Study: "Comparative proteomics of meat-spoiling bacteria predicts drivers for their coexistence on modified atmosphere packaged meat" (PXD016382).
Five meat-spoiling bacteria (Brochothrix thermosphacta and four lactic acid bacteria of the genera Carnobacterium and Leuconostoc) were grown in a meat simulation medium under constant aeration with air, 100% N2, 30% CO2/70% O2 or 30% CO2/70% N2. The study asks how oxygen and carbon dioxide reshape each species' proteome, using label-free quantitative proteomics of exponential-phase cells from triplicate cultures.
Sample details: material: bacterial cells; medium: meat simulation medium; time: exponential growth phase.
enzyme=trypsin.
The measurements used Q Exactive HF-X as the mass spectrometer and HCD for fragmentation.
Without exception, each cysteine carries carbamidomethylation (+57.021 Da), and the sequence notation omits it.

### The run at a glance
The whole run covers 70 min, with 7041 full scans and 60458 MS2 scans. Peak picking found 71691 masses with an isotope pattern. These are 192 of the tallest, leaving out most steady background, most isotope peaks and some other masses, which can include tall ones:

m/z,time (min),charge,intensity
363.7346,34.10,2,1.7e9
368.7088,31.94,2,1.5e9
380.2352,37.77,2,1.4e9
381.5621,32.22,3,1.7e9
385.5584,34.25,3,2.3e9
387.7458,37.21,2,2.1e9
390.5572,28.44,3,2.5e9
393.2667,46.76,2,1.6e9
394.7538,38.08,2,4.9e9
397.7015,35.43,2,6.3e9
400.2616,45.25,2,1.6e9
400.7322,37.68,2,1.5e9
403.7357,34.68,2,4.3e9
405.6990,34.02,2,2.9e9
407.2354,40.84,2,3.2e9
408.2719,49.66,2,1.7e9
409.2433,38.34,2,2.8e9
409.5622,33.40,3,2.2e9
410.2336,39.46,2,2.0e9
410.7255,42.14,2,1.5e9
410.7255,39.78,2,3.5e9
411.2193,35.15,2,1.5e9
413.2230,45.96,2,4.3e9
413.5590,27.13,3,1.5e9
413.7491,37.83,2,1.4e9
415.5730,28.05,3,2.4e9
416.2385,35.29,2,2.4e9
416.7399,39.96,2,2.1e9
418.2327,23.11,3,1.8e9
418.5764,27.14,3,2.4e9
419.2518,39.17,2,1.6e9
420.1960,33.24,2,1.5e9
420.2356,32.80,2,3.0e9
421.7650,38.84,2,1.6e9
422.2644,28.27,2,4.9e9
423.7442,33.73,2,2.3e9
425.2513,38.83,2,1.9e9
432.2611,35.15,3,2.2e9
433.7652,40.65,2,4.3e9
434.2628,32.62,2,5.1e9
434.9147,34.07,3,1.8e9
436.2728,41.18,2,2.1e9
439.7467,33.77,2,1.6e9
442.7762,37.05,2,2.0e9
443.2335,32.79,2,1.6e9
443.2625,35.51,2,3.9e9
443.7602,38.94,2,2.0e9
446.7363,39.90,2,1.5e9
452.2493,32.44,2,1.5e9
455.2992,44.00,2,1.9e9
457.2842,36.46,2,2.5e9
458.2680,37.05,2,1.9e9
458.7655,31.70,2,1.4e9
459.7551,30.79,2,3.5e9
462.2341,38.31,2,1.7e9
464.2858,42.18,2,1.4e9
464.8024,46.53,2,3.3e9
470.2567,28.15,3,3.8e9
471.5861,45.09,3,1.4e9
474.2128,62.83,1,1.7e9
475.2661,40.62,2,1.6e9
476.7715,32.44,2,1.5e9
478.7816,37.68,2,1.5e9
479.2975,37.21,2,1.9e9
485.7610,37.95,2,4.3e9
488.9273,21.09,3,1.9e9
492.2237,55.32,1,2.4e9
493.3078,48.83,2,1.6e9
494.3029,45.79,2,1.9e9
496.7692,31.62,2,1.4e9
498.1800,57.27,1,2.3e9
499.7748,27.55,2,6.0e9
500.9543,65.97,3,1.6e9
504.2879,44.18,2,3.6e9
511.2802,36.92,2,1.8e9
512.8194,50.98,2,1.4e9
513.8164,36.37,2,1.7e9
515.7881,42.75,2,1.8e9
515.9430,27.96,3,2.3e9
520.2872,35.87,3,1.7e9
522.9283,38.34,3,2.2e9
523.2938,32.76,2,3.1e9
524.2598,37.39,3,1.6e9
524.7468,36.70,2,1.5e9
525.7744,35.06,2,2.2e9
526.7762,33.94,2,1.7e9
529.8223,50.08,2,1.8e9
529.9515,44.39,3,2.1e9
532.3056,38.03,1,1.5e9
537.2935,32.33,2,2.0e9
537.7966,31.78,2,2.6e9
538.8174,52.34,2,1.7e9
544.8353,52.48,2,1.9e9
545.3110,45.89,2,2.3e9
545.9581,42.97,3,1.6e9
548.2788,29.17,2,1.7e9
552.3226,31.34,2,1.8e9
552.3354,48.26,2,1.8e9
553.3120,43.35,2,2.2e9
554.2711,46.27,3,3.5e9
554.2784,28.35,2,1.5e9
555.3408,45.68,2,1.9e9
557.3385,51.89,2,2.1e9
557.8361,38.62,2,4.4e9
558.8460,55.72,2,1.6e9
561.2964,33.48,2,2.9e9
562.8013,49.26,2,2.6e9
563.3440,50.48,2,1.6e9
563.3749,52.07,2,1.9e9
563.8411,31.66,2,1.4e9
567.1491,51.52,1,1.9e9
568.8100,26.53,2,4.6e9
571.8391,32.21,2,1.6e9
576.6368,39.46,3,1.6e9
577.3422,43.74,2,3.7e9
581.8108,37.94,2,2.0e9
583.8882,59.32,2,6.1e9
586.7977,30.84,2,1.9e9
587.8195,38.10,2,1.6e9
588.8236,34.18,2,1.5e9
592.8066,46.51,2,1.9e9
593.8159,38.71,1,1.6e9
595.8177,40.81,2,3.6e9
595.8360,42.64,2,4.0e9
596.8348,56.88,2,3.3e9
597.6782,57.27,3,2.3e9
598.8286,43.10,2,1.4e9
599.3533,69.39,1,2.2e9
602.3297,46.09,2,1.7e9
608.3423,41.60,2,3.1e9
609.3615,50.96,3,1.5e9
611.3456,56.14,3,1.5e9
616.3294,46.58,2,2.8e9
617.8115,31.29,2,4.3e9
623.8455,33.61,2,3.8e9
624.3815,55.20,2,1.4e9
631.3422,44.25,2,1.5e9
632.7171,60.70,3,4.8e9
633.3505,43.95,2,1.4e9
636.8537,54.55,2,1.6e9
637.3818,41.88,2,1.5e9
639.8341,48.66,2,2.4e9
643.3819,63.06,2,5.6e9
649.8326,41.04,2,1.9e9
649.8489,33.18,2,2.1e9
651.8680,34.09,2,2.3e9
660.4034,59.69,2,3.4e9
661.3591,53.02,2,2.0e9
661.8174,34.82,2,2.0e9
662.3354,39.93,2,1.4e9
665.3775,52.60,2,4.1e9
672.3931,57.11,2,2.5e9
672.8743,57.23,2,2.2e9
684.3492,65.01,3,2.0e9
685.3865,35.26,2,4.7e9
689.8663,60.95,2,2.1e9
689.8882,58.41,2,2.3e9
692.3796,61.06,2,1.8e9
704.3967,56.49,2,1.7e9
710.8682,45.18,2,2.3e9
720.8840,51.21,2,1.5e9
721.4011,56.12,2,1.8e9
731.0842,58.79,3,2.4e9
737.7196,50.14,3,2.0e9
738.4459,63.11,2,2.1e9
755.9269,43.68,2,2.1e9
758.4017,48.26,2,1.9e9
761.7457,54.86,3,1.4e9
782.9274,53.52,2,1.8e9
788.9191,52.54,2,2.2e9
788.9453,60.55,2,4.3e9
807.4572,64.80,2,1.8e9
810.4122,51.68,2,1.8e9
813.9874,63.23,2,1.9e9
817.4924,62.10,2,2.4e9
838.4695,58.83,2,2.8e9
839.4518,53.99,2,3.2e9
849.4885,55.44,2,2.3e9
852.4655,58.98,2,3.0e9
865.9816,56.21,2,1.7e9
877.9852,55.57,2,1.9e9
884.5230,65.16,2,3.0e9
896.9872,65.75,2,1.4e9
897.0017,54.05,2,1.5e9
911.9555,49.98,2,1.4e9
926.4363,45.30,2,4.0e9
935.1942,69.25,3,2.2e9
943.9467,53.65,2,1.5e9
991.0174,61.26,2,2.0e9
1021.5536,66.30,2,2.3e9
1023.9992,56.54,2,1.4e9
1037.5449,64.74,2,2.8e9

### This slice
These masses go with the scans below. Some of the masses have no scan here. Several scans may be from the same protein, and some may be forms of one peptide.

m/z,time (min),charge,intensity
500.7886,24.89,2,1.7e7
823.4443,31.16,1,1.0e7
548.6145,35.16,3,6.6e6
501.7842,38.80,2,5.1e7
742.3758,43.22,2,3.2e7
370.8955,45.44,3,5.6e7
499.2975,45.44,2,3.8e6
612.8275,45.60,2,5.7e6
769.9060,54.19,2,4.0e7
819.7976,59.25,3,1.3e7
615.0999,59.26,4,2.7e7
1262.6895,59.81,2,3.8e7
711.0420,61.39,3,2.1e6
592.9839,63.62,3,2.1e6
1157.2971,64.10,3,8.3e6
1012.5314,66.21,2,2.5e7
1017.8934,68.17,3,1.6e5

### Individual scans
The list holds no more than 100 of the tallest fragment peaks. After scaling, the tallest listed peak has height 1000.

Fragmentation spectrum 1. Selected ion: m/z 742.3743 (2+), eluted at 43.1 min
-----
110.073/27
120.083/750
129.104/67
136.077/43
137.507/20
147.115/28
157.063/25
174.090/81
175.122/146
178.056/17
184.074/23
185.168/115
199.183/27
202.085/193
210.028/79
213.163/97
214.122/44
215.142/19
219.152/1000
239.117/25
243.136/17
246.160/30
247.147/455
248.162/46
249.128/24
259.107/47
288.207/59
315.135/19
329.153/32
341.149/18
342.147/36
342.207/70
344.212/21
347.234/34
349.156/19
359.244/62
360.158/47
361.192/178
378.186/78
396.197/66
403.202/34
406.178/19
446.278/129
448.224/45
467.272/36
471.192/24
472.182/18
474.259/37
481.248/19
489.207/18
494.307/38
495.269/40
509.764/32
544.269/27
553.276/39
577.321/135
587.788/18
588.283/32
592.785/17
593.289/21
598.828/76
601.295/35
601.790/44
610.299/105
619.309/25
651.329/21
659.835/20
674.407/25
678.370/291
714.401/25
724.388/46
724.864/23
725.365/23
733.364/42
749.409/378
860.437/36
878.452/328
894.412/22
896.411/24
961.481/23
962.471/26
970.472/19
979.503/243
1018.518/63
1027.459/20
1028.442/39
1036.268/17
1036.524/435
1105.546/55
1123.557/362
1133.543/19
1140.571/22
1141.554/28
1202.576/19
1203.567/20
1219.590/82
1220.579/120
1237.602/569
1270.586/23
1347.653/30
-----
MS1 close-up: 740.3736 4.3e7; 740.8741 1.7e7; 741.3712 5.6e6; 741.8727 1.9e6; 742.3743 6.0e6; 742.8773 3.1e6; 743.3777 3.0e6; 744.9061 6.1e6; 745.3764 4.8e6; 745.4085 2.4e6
Matches:
- FVNSGTEATMSALR, near certain, 99%
Matched peaks: 219.15 [a2]; 120.08 [imm(F)]; 1237.60 [y12]; 247.15 [b2]; 1036.52 [y10]; 749.41 [y7]; 1123.56 [y11]; 878.45 [y8]; 678.37 [y6]; 979.50 [y9]; 202.09 [internal-NS]; 361.19 [b3]; 175.12 [y1]; 577.32 [y5]; 446.28 [y4]; 1220.58 [y12-NH3]; 610.30 [y12-H2O 2+]; 1219.59 [y12-H2O]; 174.09 [internal-NS-CO]; 1018.52 [y10-H2O]; 359.24 [y3]; 288.21 [y2]; 1105.55 [y11-H2O]; 360.16 [internal-NSGT]; 259.11 [internal-NSG]; 448.22 [b4]; 214.12 [internal-VN]; 733.36 [parent-H2O 2+]; 553.28 [y11-H2O 2+]; 860.44 [y8-H2O]; 588.28 [b6-H2O]; 509.76 [y10-H2O 2+]; 962.47 [y9-NH3]; 619.31 [y12 2+]; 184.07 [internal-NS-H2O]; 659.84 [y13-H2O 2+]; 481.25 [y9-H2O 2+]

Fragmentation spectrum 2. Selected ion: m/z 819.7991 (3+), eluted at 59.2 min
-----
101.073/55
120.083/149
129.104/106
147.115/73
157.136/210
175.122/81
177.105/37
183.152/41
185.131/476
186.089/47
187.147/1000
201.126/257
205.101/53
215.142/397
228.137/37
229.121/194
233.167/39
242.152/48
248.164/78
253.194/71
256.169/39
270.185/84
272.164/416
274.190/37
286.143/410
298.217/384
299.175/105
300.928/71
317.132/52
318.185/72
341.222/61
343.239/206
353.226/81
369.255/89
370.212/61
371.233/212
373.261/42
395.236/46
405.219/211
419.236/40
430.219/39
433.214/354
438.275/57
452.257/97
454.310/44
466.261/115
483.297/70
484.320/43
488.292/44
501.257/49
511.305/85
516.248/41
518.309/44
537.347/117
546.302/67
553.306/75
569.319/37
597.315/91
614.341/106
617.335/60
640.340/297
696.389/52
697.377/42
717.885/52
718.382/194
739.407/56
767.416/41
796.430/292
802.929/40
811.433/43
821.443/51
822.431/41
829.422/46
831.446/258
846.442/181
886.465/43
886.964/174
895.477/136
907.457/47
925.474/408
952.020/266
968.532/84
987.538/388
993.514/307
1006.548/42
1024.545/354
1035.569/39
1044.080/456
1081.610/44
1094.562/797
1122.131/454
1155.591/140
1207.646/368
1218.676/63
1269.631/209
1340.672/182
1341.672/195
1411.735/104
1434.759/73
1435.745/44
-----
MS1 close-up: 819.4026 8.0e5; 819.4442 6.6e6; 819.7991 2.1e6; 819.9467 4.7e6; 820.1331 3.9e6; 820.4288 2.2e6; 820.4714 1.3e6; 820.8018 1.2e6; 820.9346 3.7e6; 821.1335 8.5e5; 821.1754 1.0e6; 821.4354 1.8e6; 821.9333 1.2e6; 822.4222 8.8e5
Matches:
- TIGVLALQGAVSEHLSQIEGLGHK, near certain, 99%
Matched peaks: 187.15 [a2]; 1044.08 [y20 2+]; 1122.13 [y22 2+]; 272.16 [b3]; 215.14 [b2]; 987.54 [y19 2+]; 952.02 [y18 2+]; 831.45 [y16 2+]; 371.23 [b4]; 343.24 [a4]; 886.96 [y17-NH3 2+]; 895.48 [y17 2+]; 537.35 [b6-H2O]; 129.10 [y1-H2O]; 299.18 [internal-LQG]; 511.31 [y5]; 270.19 [internal-IGV]; 968.53 [y9]; 353.23 [b4-H2O]; 147.12 [y1]; 1434.76 [y13]; 1218.68 [y11]; 370.21 [internal-ALQG]; 341.22 [internal-GVLA]; 101.07 [imm(Q)]; 717.89 [y13 2+]; 1081.61 [y10]; 886.47 [y17-H2O 2+]; 484.32 [b5]; 767.42 [y14 2+]; 802.93 [y15 2+]; 1035.57 [y20-NH3 2+]; 228.14 [internal-GAV]
Probable second peptide in the scan: ALIANMVEGVSTGFTK (2+, m/z 819.44): 185.13 [b2]; 248.16 [y2]; 298.22 [b3]; 369.26 [b4]; 395.24 [y3]; 452.26 [y4]; 483.30 [b5]; 553.31 [y5]; 614.34 [b6]; 640.34 [y6]; 739.41 [y7]; 796.43 [y8]; 925.47 [y9]; 1024.55 [y10]; 1155.59 [y11]; 1269.63 [y12]; 1340.67 [y13]

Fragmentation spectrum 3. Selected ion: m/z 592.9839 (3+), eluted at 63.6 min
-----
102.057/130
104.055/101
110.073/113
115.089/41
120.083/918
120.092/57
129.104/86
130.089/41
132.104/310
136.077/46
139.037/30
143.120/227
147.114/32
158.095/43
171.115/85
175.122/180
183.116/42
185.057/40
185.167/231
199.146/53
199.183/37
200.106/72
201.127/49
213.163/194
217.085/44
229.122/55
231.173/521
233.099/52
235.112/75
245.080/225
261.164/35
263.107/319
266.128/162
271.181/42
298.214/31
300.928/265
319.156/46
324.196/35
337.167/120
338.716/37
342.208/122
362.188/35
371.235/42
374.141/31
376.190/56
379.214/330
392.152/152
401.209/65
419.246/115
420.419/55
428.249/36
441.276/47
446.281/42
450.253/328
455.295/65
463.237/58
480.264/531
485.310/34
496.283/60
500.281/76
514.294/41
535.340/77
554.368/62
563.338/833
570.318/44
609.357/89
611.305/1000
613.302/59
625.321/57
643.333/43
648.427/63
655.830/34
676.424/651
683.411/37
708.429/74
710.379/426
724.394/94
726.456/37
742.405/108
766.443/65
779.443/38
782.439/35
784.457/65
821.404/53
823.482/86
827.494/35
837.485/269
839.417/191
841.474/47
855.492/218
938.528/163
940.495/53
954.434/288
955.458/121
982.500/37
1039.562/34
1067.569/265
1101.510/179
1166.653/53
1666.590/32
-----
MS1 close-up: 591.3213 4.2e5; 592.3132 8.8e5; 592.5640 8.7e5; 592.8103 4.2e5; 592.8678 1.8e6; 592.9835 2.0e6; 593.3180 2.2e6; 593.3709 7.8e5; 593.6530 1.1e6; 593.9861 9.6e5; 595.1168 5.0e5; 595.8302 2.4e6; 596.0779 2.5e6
Matches:
- HQALLIFDEVMTGFR, near certain, 99%
Matched peaks: 611.31 [y5]; 120.08 [imm(F)]; 563.34 [b5]; 676.42 [b6]; 480.26 [y4]; 710.38 [y6]; 379.21 [y3]; 450.25 [b4]; 263.11 [internal-FD]; 1067.57 [b9]; 245.08 [internal-DE]; 839.42 [y7]; 175.12 [y1]; 1101.51 [y9]; 938.53 [b8]; 266.13 [b2]; 392.15 [internal-FDE]; 102.06 [imm(E)]; 337.17 [b3]; 110.07 [imm(H)]; 104.06 [imm(M)]; 535.34 [a5]; 235.11 [internal-FD-CO]; 200.11 [internal-QA]; 648.43 [a6]; 463.24 [y4-NH3]; 376.19 [internal-IFD]; 229.12 [internal-EV]; 821.40 [y7-H2O]; 233.10 [internal-MT]; 201.13 [internal-EV-CO]; 319.16 [b3-H2O]; 217.09 [internal-DE-CO]; 158.10 [y1-NH3]; 338.72 [b6 2+]; 362.19 [y3-NH3]; 261.16 [internal-IF]; 655.83 [y11-NH3 2+]; 374.14 [internal-FDE-H2O]; 298.21 [internal-ALL]
Probable second peptide in the scan: IVEIVETAVVI (2+, m/z 592.87): 132.10 [y1]; 213.16 [b2]; 231.17 [y2]; 342.21 [b3]; 455.30 [b4]; 683.41 [b6]; 784.46 [b7]; 855.49 [b8]

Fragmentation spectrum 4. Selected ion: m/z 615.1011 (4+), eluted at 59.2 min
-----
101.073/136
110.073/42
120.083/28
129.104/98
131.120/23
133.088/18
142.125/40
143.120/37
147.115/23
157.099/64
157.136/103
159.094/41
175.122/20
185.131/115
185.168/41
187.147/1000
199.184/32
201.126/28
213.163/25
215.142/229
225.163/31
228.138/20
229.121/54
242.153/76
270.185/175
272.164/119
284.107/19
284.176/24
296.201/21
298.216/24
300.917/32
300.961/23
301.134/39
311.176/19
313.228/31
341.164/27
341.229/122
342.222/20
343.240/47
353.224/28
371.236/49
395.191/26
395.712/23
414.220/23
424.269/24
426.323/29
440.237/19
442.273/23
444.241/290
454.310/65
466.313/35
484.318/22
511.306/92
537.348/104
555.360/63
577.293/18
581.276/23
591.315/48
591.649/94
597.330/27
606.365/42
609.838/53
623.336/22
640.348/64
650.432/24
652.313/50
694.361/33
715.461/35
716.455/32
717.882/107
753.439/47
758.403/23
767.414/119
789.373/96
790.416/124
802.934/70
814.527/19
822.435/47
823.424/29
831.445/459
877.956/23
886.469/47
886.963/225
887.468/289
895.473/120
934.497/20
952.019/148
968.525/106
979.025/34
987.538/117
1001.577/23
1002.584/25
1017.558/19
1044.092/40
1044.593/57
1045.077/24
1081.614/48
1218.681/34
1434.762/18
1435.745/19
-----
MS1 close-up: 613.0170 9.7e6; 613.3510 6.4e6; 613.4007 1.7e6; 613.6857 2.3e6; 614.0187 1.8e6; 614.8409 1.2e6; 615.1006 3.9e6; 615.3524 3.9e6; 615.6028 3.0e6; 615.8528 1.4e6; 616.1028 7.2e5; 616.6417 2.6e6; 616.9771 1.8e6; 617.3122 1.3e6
Same neutral mass as scan 2, at another charge and at about the same time. The peaks in common include that scan's y13 2+, y14 2+, y15 2+, y16 2+, y17 2+, y18 2+, y19 2+ and y20 2+.
Matches:
- TIGVLALQGAVSEHLSQIEGLGHK, near certain, 99%
Matched peaks: 187.15 [a2]; 831.45 [y16 2+]; 887.47 [y17-NH3 2+ iso1]; 215.14 [b2]; 886.96 [y17-NH3 2+]; 270.19 [internal-IGV]; 952.02 [y18 2+]; 101.07 [imm(Q)]; 895.47 [y17 2+]; 272.16 [b3]; 767.41 [y14 2+]; 987.54 [y19 2+]; 185.13 [internal-LA]; 717.88 [y13 2+]; 968.53 [y9]; 537.35 [b6-H2O]; 157.14 [internal-LA-CO]; 129.10 [y1-H2O]; 511.31 [y5]; 242.15 [internal-LQ]; 802.93 [y15 2+]; 157.10 [internal-GV]; 640.35 [y6]; 555.36 [b6]; 1044.59 [y20 2+ iso1]; 609.84 [y11 2+]; 371.24 [b4]; 1081.61 [y10]; 753.44 [y7]; 343.24 [a4]; 886.47 [y17-H2O 2+]; 822.44 [y16-H2O 2+]; 110.07 [imm(H)]; 185.17 [internal-VL-CO]; 1044.09 [y20 2+]; 466.31 [b5-H2O]; 979.03 [y19-NH3 2+]; 1218.68 [y11]; 201.13 [internal-LS]; 353.22 [b4-H2O]; 213.16 [internal-VL]; 298.22 [internal-LAL]; 284.18 [y2]; 650.43 [b7-H2O]; 442.27 [internal-LSQI]; 147.12 [y1]; 758.40 [y14-H2O 2+]; 484.32 [b5]; 228.14 [internal-GAV]; 1434.76 [y13]

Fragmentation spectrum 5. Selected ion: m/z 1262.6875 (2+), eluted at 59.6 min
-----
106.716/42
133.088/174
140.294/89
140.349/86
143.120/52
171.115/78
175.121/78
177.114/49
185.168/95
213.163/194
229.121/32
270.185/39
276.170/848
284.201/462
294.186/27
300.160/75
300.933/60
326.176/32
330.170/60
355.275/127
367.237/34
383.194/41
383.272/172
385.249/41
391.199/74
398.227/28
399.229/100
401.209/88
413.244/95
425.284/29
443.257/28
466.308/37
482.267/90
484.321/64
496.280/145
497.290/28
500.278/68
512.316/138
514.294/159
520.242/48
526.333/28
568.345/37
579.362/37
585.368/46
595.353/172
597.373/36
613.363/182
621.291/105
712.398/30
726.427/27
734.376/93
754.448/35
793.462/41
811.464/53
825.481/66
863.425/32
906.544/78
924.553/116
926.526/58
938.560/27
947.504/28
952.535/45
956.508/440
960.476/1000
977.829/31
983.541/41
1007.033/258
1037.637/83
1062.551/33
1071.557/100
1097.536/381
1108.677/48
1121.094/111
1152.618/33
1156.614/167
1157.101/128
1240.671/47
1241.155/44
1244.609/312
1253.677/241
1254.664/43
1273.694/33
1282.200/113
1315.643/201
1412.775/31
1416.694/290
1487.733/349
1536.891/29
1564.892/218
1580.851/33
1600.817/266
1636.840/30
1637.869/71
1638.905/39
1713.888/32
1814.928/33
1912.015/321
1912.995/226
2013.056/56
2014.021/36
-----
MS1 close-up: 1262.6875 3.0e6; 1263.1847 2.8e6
Matches:
- IVAVETPTLLATAFHPELTEDTR, near certain, 99%
Matched peaks: 960.48 [y8]; 276.17 [y2]; 284.20 [b3]; 956.51 [y17 2+]; 1097.54 [y9]; 1487.73 [y13]; 1912.02 [y17]; 1244.61 [y10]; 1416.69 [y12]; 1600.82 [y14]; 1007.03 [y18 2+]; 1253.68 [parent-H2O 2+]; 1564.89 [b15]; 1315.64 [y11]; 213.16 [b2]; 613.36 [b6]; 383.27 [b4]; 595.35 [b6-H2O]; 1156.61 [y21 2+]; 512.32 [b5]; 355.28 [a4]; 924.55 [b9]; 1121.09 [y20 2+]; 621.29 [y5]; 1071.56 [y19 2+]; 399.23 [internal-VAVE]; 185.17 [a2]; 413.24 [internal-TPTL]; 734.38 [y6]; 401.21 [internal-AVET]; 1037.64 [b10]; 171.12 [internal-VA]; 175.12 [y1]; 906.54 [b9-H2O]; 300.16 [internal-AVE]; 391.20 [y3]; 484.32 [a5]; 330.17 [internal-VET]; 2013.06 [y18]; 811.46 [b8]; 143.12 [internal-VA-CO]; 1108.68 [b11]; 520.24 [y4]; 585.37 [a6]; 952.54 [b18 2+]; 793.46 [b8-H2O]; 270.19 [internal-VAV]; 1062.55 [y19-H2O 2+]; 863.43 [y7]; 229.12 [internal-VE]; 1536.89 [a15]; 425.28 [internal-PTLL]; 947.50 [y17-H2O 2+]

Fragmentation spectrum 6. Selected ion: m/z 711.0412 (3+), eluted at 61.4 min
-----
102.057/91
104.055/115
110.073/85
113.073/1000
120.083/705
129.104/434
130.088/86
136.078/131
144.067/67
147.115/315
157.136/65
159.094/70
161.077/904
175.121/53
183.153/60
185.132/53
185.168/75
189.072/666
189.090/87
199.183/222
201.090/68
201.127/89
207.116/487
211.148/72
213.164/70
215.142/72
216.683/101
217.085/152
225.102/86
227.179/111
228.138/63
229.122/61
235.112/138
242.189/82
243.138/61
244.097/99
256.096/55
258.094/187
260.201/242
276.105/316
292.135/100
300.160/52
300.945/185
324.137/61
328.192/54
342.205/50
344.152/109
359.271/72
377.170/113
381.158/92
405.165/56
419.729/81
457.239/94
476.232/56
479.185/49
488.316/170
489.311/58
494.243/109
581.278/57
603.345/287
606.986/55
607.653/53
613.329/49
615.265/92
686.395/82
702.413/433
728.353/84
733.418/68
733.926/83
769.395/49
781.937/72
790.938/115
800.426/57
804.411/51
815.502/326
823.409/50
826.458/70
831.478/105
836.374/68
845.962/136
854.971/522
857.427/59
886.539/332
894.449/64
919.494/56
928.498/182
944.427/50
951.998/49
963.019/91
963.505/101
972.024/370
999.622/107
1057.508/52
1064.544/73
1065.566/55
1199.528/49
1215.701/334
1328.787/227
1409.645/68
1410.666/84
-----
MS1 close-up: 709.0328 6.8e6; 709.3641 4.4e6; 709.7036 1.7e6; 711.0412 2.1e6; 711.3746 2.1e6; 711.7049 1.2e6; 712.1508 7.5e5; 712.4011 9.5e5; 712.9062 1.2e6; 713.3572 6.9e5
Matches:
- GMSFGAN(deam)HLSELALVDEVIK, very likely, 95%
Matched peaks: 161.08 [a2]; 120.08 [imm(F)]; 189.07 [b2]; 854.97 [y16 2+]; 207.12 [internal-SF-CO]; 129.10 [y1-H2O]; 702.41 [y6]; 972.02 [y18 2+]; 1215.70 [y11]; 886.54 [y8]; 815.50 [y7]; 276.11 [b3]; 147.12 [y1]; 603.35 [y5]; 260.20 [y2]; 1328.79 [y12]; 258.09 [b3-H2O]; 488.32 [y4]; 217.09 [internal-SE]; 235.11 [internal-SF]; 845.96 [y16-H2O 2+]; 790.94 [y14 2+]; 104.06 [imm(M)]; 344.15 [internal-VDE]; 999.62 [y9]; 963.51 [y18-NH3 2+]; 292.14 [internal-SFG]; 244.10 [internal-GAN(deam)]; 457.24 [internal-LVDE]; 381.16 [internal-GAN(deam)H]; 102.06 [imm(E)]; 963.02 [y18-H2O 2+]; 201.13 [internal-LS]; 189.09 [internal-SE-CO]; 130.09 [y1-NH3]; 110.07 [imm(H)]; 242.19 [y2-H2O]; 185.17 [internal-LV-CO]; 215.14 [internal-EL-CO]; 359.27 [y3]; 781.94 [y14-H2O 2+]; 826.46 [y15 2+]; 213.16 [internal-LV]; 157.14 [internal-LA-CO]; 324.14 [internal-AN(deam)H]; 243.14 [internal-EL]; 229.12 [internal-EV]; 405.17 [b4-H2O]; 919.49 [y17-H2O 2+]; 328.19 [internal-LVD]; 185.13 [internal-LA]; 342.21 [internal-EVI]

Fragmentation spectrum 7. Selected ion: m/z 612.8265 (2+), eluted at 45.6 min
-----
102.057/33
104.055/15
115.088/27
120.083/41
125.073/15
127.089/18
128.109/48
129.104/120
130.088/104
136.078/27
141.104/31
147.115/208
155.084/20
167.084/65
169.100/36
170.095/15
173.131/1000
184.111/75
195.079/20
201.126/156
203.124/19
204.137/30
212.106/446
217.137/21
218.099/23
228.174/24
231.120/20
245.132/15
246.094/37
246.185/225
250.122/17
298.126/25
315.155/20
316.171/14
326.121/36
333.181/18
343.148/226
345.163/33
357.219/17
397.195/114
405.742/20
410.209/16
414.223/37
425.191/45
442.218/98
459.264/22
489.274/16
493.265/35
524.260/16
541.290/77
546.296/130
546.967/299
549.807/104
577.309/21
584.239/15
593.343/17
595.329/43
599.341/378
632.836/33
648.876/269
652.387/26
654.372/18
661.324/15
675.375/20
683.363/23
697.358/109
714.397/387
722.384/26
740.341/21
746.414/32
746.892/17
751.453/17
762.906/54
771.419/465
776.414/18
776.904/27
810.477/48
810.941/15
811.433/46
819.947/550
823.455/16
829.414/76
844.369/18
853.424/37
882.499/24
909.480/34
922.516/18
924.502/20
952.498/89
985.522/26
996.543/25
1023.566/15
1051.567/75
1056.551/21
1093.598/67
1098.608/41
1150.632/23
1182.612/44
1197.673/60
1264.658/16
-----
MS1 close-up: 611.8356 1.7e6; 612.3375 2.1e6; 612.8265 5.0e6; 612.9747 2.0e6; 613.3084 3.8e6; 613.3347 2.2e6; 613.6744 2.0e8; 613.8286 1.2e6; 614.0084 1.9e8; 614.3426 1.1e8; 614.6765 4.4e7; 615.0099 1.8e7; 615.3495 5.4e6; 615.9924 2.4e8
Matches:
- APFYASVGN(deam)AVK, very likely, 85%
Matched peaks: 246.19 [y2]; 147.12 [y1]; 129.10 [y1-H2O]; 130.09 [y1-NH3]; 120.08 [imm(F)]; 169.10 [b2]; 909.48 [y9]; 746.41 [y8]; 141.10 [a2]; 136.08 [imm(Y)]; 228.17 [y2-H2O]; 1056.55 [y10]; 577.31 [y11 2+]; 675.38 [y7]; 489.27 [y5]; 316.17 [b3]

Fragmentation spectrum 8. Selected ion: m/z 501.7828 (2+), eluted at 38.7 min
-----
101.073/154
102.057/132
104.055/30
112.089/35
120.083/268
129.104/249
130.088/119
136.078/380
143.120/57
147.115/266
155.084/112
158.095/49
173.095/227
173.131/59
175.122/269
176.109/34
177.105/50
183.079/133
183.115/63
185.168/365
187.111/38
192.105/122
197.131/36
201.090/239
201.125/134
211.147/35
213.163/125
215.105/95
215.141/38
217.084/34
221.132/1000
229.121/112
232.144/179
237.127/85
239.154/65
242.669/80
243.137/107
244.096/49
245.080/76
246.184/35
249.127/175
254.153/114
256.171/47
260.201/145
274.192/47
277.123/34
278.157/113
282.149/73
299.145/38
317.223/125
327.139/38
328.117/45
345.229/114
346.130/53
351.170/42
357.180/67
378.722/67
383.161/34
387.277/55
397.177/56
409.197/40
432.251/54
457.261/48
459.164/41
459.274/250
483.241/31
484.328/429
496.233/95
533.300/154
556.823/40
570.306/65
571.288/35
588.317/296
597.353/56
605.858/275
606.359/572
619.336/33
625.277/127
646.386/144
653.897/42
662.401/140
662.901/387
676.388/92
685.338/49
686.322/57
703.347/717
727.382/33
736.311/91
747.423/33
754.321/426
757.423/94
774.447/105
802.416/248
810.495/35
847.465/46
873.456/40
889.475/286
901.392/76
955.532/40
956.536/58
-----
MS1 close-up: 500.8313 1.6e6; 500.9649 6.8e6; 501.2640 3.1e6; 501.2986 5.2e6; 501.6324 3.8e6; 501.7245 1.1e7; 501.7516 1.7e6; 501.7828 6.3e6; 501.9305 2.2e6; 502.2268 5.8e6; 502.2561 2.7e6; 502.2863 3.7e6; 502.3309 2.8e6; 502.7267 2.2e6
Matches:
- IDQLTDGIK, very likely, 90%
Matched peaks: 889.48 [y8]; 147.12 [y1]; 129.10 [y1-H2O]; 101.07 [imm(Q)]; 533.30 [y5]; 260.20 [y2]; 646.39 [y6]; 201.13 [a2]; 317.22 [y3]; 130.09 [y1-NH3]; 229.12 [b2]; 774.45 [y7]; 757.42 [y7-NH3]; 378.72 [y7-H2O 2+]; 357.18 [b3]; 432.25 [y4]
Probable second peptide in the scan: TFEESMMK (2+, m/z 501.72): 249.13 [b2]; 278.16 [y2]; 409.20 [y3]; 496.23 [y4]; 625.28 [y5]; 754.32 [y6]; 901.39 [y7]

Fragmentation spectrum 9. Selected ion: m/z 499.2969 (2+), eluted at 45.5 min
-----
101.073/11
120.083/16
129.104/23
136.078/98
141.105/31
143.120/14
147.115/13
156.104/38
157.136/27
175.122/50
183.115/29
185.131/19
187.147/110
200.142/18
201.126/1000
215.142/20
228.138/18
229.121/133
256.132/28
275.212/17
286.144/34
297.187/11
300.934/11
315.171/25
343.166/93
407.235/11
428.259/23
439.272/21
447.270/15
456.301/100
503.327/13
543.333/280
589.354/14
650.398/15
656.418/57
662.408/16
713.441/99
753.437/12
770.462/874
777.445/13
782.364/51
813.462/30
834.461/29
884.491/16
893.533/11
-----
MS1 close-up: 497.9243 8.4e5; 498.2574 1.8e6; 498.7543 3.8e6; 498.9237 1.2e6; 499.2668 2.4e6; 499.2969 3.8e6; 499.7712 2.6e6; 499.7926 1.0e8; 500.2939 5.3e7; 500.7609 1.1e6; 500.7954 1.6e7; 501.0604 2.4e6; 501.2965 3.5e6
Matches:
- LAYFIDKK, very likely, 90%
Matched peaks: 136.08 [imm(Y)]; 813.46 [y6]; 157.14 [a2]; 129.10 [y1-H2O]; 185.13 [b2]; 275.21 [y2]; 120.08 [imm(F)]; 650.40 [y5]; 147.12 [y1]; 503.33 [y4]; 407.24 [y6 2+]

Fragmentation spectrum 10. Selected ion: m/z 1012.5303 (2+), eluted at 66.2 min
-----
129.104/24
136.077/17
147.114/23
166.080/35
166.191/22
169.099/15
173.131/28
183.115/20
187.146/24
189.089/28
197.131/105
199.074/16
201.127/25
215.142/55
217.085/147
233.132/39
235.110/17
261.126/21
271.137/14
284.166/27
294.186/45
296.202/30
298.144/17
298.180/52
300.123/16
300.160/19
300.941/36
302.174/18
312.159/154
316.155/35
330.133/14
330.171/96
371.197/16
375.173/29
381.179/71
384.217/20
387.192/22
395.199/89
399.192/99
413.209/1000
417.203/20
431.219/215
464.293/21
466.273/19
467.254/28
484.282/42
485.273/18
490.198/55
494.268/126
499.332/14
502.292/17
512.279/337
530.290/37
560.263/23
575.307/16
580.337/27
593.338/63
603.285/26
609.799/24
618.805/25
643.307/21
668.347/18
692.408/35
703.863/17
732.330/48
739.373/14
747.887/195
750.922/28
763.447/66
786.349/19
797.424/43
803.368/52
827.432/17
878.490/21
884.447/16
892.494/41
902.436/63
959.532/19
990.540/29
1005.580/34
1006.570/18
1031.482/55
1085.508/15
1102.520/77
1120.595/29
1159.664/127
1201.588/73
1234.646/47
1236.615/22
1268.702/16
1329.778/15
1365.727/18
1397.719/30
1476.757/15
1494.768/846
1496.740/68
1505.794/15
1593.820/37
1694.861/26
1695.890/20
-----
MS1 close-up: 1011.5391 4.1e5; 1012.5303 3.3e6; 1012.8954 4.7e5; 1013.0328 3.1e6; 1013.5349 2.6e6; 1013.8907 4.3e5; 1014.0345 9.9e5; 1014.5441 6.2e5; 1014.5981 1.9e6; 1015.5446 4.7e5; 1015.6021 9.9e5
Matches:
- DTITVPYNDLEAVEAVFK, near certain, 99%
Matched peaks: 413.21 [b4-H2O]; 1494.77 [y13]; 512.28 [b5-H2O]; 431.22 [b4]; 747.89 [y13 2+]; 312.16 [b3-H2O]; 217.09 [b2]; 197.13 [internal-VP]; 330.17 [b3]; 763.45 [y7]; 593.34 [y5]; 215.14 [internal-TI]; 490.20 [internal-PYND]; 298.18 [internal-TVP]; 732.33 [internal-PYNDLE]; 1234.65 [y11]; 294.19 [y2]; 797.42 [y14 2+]; 892.49 [y8]; 233.13 [internal-PY-CO]; 530.29 [b5]; 692.41 [y6]; 1005.58 [y9]; 1397.72 [y12]; 375.17 [internal-PYN]; 1120.60 [y10]; 173.13 [internal-TV-CO]; 189.09 [a2]; 603.29 [internal-PYNDL]; 201.13 [internal-TV]; 187.15 [internal-TI-CO]; 129.10 [y1-H2O]; 147.11 [y1]; 464.29 [y4]; 261.13 [internal-PY]; 183.12 [internal-TV-H2O]; 300.16 [internal-EAV]; 302.17 [a3]; 502.29 [a5]; 136.08 [imm(Y)]; 199.07 [b2-H2O]; 371.20 [internal-AVEA]; 1476.76 [y13-H2O]; 739.37 [y13-NH3 2+]

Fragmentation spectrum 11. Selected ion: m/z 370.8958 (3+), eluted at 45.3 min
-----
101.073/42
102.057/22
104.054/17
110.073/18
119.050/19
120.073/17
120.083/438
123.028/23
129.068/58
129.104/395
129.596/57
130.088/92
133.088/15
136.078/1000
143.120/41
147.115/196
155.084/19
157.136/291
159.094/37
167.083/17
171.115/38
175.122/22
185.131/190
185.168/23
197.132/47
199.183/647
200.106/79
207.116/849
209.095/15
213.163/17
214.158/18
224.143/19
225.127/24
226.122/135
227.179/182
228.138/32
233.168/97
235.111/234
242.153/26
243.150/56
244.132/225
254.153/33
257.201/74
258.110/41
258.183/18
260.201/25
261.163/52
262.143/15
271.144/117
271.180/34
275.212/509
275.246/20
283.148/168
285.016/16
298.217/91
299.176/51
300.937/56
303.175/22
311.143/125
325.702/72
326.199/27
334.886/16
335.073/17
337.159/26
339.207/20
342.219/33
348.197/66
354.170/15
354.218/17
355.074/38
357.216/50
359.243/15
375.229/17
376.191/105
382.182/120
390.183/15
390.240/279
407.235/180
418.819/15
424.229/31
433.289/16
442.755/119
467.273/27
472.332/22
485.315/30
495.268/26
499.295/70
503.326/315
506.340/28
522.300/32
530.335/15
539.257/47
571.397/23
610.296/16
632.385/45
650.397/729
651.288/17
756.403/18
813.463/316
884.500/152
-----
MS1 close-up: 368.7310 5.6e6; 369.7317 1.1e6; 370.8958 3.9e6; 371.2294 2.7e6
Compared with scan 9, the neutral mass is about 113.09 Da heavier. The two peak together, so the shorter may have broken off the longer in the ion source. Recurring here: scan 9's y1, y2, y4, y5, y6 and y6 2+. Shifted by that mass: scan 9's b2 to 298.22 (b3 here).
Matches:
- LLAYFIDKK, near certain, 99%
Matched peaks: 136.08 [imm(Y)]; 207.12 [internal-AY-CO]; 650.40 [y5]; 199.18 [a2]; 275.21 [y2]; 120.08 [imm(F)]; 129.10 [y1-H2O]; 813.46 [y6]; 503.33 [y4]; 157.14 [internal-LA-CO]; 390.24 [y3]; 235.11 [internal-AY]; 244.13 [internal-DK]; 147.12 [y1]; 185.13 [internal-LA]; 227.18 [b2]; 407.24 [y6 2+]; 283.15 [internal-YF-CO]; 884.50 [y7]; 311.14 [internal-YF]; 382.18 [internal-AYF]; 442.76 [y7 2+]; 376.19 [internal-FID]; 233.17 [internal-FI-CO]; 130.09 [y1-NH3]; 298.22 [b3]; 257.20 [y2-H2O]; 325.70 [y5 2+]; 499.30 [y8 2+]; 348.20 [internal-LAY]; 129.60 [y2-NH3 2+]; 261.16 [internal-FI]; 357.22 [internal-IDK]; 539.26 [internal-YFID]; 632.39 [y5-H2O]; 424.23 [internal-YFI]; 485.32 [y4-H2O]; 495.27 [internal-LAYF]; 258.18 [y2-NH3]

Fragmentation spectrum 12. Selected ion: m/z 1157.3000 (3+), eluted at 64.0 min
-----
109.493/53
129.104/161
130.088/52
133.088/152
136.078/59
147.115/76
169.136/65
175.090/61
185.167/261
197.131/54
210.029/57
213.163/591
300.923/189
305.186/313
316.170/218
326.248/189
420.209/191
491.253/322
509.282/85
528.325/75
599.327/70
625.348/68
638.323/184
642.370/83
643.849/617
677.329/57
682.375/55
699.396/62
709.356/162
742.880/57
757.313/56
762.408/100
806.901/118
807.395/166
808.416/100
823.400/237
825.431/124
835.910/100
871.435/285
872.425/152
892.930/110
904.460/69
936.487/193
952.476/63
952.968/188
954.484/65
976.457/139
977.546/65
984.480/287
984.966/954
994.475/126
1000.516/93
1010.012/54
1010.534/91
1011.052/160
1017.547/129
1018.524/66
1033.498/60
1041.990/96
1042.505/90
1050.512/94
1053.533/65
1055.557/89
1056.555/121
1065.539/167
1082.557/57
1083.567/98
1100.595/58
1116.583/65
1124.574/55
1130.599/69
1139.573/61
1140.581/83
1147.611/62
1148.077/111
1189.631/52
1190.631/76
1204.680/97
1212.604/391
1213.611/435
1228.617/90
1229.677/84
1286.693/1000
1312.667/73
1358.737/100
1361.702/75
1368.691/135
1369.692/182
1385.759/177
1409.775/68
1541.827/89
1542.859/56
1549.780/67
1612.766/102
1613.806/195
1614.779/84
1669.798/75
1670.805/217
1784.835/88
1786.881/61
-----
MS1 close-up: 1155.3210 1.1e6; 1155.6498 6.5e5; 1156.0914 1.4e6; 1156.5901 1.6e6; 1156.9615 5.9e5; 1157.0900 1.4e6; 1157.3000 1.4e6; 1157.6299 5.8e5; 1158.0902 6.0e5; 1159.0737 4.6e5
Matches:
- QYKDQVAAIIVEPVAGNMGVVPPVENYLEGLR isolated at M+1, toss-up, 50%
- QYKDQVAAIIVEPVAGN(deam)MGVVPPVENYLEGLR, long shot, 35%
The extra dalton could be deamidation or an isotope peak.
Matched peaks (top candidate): 1286.69 [y11]; 643.85 [y11 2+]; 984.48 [b19-NH3 2+]; 326.25 [internal-IIV]; 1369.69 [y12-NH3 iso1]; 1385.76 [y12]; 976.46 [y8-NH3]; 1368.69 [y12-NH3]; 1017.55 [b9]; 762.41 [y14-H2O 2+]; 1358.74 [b12]; 1083.57 [b21-NH3 2+]; 1000.52 [b9-NH3]; 1541.83 [y14]; 509.28 [b9 2+]; 1229.68 [b11]; 1190.63 [y10 iso1]; 1130.60 [b10]; 904.46 [b8]; 1786.88 [y16]; 136.08 [imm(Y)]; 1189.63 [y10]

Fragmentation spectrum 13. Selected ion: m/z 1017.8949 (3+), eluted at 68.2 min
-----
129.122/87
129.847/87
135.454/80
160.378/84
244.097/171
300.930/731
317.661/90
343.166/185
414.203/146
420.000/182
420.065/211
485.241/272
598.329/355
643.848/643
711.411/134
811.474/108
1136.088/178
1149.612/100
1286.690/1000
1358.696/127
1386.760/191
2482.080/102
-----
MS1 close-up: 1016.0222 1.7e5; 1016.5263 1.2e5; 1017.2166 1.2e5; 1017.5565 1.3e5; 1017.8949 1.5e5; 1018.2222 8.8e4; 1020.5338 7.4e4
Matches:
- DQVAAIIVEPVAGNMGVVPPVENYLEGLR isolated at M+2, very likely, 85%
Matched peaks: 1286.69 [y11]; 643.85 [y11 2+]; 598.33 [b6]; 485.24 [b5]; 343.17 [b3]; 244.10 [b2]; 414.20 [b4]; 711.41 [b7]

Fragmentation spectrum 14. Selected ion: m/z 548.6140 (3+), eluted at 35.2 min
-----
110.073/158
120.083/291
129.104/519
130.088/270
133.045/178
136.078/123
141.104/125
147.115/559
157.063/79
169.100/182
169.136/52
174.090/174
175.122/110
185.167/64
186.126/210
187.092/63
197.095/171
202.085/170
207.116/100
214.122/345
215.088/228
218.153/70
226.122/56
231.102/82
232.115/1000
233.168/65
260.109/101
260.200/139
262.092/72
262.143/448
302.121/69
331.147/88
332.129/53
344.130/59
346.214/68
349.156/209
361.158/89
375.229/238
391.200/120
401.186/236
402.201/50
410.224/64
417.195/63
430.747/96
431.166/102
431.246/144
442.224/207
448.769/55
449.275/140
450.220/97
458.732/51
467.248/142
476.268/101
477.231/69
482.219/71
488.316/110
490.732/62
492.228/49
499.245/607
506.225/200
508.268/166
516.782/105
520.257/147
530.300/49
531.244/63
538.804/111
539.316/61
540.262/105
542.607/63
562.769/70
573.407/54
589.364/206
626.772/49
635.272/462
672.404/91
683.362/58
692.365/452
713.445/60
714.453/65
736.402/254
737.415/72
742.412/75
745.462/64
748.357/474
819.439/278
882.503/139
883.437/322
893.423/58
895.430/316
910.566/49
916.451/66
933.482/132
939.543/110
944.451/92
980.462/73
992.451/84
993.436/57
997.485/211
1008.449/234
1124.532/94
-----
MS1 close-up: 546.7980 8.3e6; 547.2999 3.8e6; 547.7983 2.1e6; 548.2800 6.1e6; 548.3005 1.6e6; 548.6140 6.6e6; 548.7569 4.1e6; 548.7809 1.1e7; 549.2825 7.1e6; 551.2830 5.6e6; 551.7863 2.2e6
Matches:
- CVGSYHGHGDSLLIK isolated at M+1, near certain, 99%
Matched peaks: 232.12 [a2]; 147.12 [y1]; 129.10 [y1-H2O]; 692.37 [y13 2+]; 130.09 [y1-NH3]; 133.05 [a1]; 110.07 [imm(H)]; 260.20 [y2]; 136.08 [imm(Y)]; 538.80 [y10 2+]; 939.54 [y9]; 260.11 [b2]; 745.46 [y7]; 542.61 [parent-NH3 3+]; 683.36 [y13-H2O 2+]; 573.41 [y5]; 626.77 [b12-H2O 2+]

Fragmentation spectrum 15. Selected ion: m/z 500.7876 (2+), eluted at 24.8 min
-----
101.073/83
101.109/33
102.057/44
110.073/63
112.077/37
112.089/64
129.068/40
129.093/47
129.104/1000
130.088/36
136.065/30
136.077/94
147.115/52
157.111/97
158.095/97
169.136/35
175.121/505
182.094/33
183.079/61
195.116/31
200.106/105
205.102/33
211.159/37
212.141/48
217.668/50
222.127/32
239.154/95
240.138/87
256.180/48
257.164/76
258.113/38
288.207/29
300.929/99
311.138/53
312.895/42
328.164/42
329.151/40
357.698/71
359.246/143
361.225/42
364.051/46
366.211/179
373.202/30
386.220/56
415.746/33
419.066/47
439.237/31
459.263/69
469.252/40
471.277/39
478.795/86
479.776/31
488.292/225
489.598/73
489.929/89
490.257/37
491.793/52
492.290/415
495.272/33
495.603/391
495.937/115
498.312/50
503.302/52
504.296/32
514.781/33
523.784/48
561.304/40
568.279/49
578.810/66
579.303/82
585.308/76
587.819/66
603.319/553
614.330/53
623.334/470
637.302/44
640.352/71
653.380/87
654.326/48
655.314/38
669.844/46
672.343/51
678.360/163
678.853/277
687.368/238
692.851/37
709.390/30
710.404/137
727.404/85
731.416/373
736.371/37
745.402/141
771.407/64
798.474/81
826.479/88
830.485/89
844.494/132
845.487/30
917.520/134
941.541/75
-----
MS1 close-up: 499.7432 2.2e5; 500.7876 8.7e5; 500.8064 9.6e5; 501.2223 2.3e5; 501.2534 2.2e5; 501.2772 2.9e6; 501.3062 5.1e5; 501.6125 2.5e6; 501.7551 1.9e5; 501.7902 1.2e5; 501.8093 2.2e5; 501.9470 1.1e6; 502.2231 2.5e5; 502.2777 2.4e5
Matches:
- RVPSAESVR, likely, 65%
Matched peaks: 175.12 [y1]; 623.33 [b6-NH3]; 745.40 [y7]; 157.11 [y1-H2O]; 158.10 [y1-NH3]; 239.15 [b2-NH3]; 257.16 [y2-NH3]; 640.35 [b6]; 112.09 [imm(R-NH3)]; 256.18 [b2]; 102.06 [imm(E)]; 361.23 [y3]; 561.30 [y5]; 373.20 [y7 2+]
Probable second peptide in the scan: KQAQESVKDEAIR (3+, m/z 501.28): 288.21 [y2]; 359.25 [y3]; 488.29 [y4]; 585.31 [b5]; 603.32 [y5]; 672.34 [b6]; 731.42 [y6]; 771.41 [b7]; 830.49 [y7]; 917.52 [y8]

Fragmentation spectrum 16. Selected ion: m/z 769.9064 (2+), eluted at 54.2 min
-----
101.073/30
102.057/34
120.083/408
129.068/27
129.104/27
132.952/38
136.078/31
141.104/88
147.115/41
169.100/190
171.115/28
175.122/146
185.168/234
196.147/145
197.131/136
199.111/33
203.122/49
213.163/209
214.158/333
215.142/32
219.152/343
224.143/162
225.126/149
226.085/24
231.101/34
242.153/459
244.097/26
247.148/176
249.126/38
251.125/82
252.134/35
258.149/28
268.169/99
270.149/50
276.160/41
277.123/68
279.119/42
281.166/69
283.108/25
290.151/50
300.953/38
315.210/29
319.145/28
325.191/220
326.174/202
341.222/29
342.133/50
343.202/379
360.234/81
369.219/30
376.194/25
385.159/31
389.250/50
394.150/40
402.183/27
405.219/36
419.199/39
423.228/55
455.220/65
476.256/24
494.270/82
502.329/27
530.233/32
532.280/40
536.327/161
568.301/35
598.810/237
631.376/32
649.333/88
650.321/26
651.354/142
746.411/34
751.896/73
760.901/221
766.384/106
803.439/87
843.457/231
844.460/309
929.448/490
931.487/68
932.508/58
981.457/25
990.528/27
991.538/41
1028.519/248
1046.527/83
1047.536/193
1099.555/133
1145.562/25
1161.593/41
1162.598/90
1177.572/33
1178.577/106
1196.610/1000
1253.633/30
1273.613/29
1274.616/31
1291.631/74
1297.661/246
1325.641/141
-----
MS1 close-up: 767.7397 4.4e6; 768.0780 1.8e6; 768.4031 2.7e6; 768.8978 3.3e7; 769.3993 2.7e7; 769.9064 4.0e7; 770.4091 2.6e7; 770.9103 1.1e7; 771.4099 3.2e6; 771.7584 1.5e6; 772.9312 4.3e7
Matches:
- QLTPAVYDDFTIR, near certain, 99%
Matched peaks: 1196.61 [y10]; 929.45 [y7]; 242.15 [b2]; 120.08 [imm(F)]; 343.20 [b3]; 214.16 [a2]; 1028.52 [y8]; 1297.66 [y11]; 598.81 [y10 2+]; 760.90 [parent-H2O 2+]; 325.19 [b3-H2O]; 326.17 [b3-NH3]; 169.10 [internal-PA]; 224.14 [b2-H2O]; 536.33 [y4]; 225.13 [b2-NH3]; 175.12 [y1]; 651.35 [y5]; 197.13 [internal-LT-H2O]; 1099.56 [y9]; 766.38 [y6]; 268.17 [internal-PAV]; 649.33 [y11 2+]; 141.10 [internal-PA-CO]; 494.27 [b5-NH3]; 423.23 [b4-NH3]; 270.15 [internal-TPA]; 249.13 [internal-FT]; 199.11 [internal-TP]; 215.14 [internal-LT]; 136.08 [imm(Y)]; 369.22 [internal-TPAV]; 101.07 [a1]; 315.21 [a3]; 171.12 [internal-AV]
Probable second peptide in the scan: VFENGFPDELIEK (2+, m/z 768.90): 147.12 [y1]; 247.15 [b2]; 276.16 [y2]; 376.19 [b3]; 502.33 [y4]; 631.38 [y5]; 843.46 [y7]; 990.53 [y8]; 1161.59 [y10]

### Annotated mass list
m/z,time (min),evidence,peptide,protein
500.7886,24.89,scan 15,RVPSAESVR (uncertain),"hemL, if the peptide is right"
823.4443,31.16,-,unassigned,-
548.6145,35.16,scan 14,CVGSYHGHGDSLLIK isolated at M+1,hemL
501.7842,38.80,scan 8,IDQLTDGIK,hemL
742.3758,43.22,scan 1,FVNSGTEATMSALR,hemL
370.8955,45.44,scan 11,LLAYFIDKK,pdxT
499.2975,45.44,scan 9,LAYFIDKK,pdxT
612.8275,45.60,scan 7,APFYASVGN(deam)AVK,pdxT
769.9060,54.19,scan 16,QLTPAVYDDFTIR,hemL
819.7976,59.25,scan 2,TIGVLALQGAVSEHLSQIEGLGHK,pdxT
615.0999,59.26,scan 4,TIGVLALQGAVSEHLSQIEGLGHK,pdxT
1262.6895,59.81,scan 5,IVAVETPTLLATAFHPELTEDTR,pdxT
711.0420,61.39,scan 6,GMSFGAN(deam)HLSELALVDEVIK,hemL
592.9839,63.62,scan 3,HQALLIFDEVMTGFR,hemL
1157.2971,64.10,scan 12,QYKDQVAAIIVEPVAGNMGVVPPVENYLEGLR isolated at M+1 (uncertain),hemL
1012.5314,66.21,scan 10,DTITVPYNDLEAVEAVFK,hemL
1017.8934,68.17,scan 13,DQVAAIIVEPVAGNMGVVPPVENYLEGLR isolated at M+2,hemL

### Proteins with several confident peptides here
- Scans 1, 3, 6, 8, 10, 12, 13, 14 and 16: 9 peptides of Glutamate-1-semialdehyde 2,1-aminomutase (hemL, A0A1D2KDS5). These scans cover residues 87-106, 116-129, 143-157, 180-229, 235-249 and 319-340 of its 437 residues. Scan 15 may belong here too.
- Scans 2, 4, 5, 7, 9 and 11: 5 peptides of glutaminase (pdxT, A0A1D2L149). These scans cover residues 3-26, 132-143 and 152-183 of its 189 residues.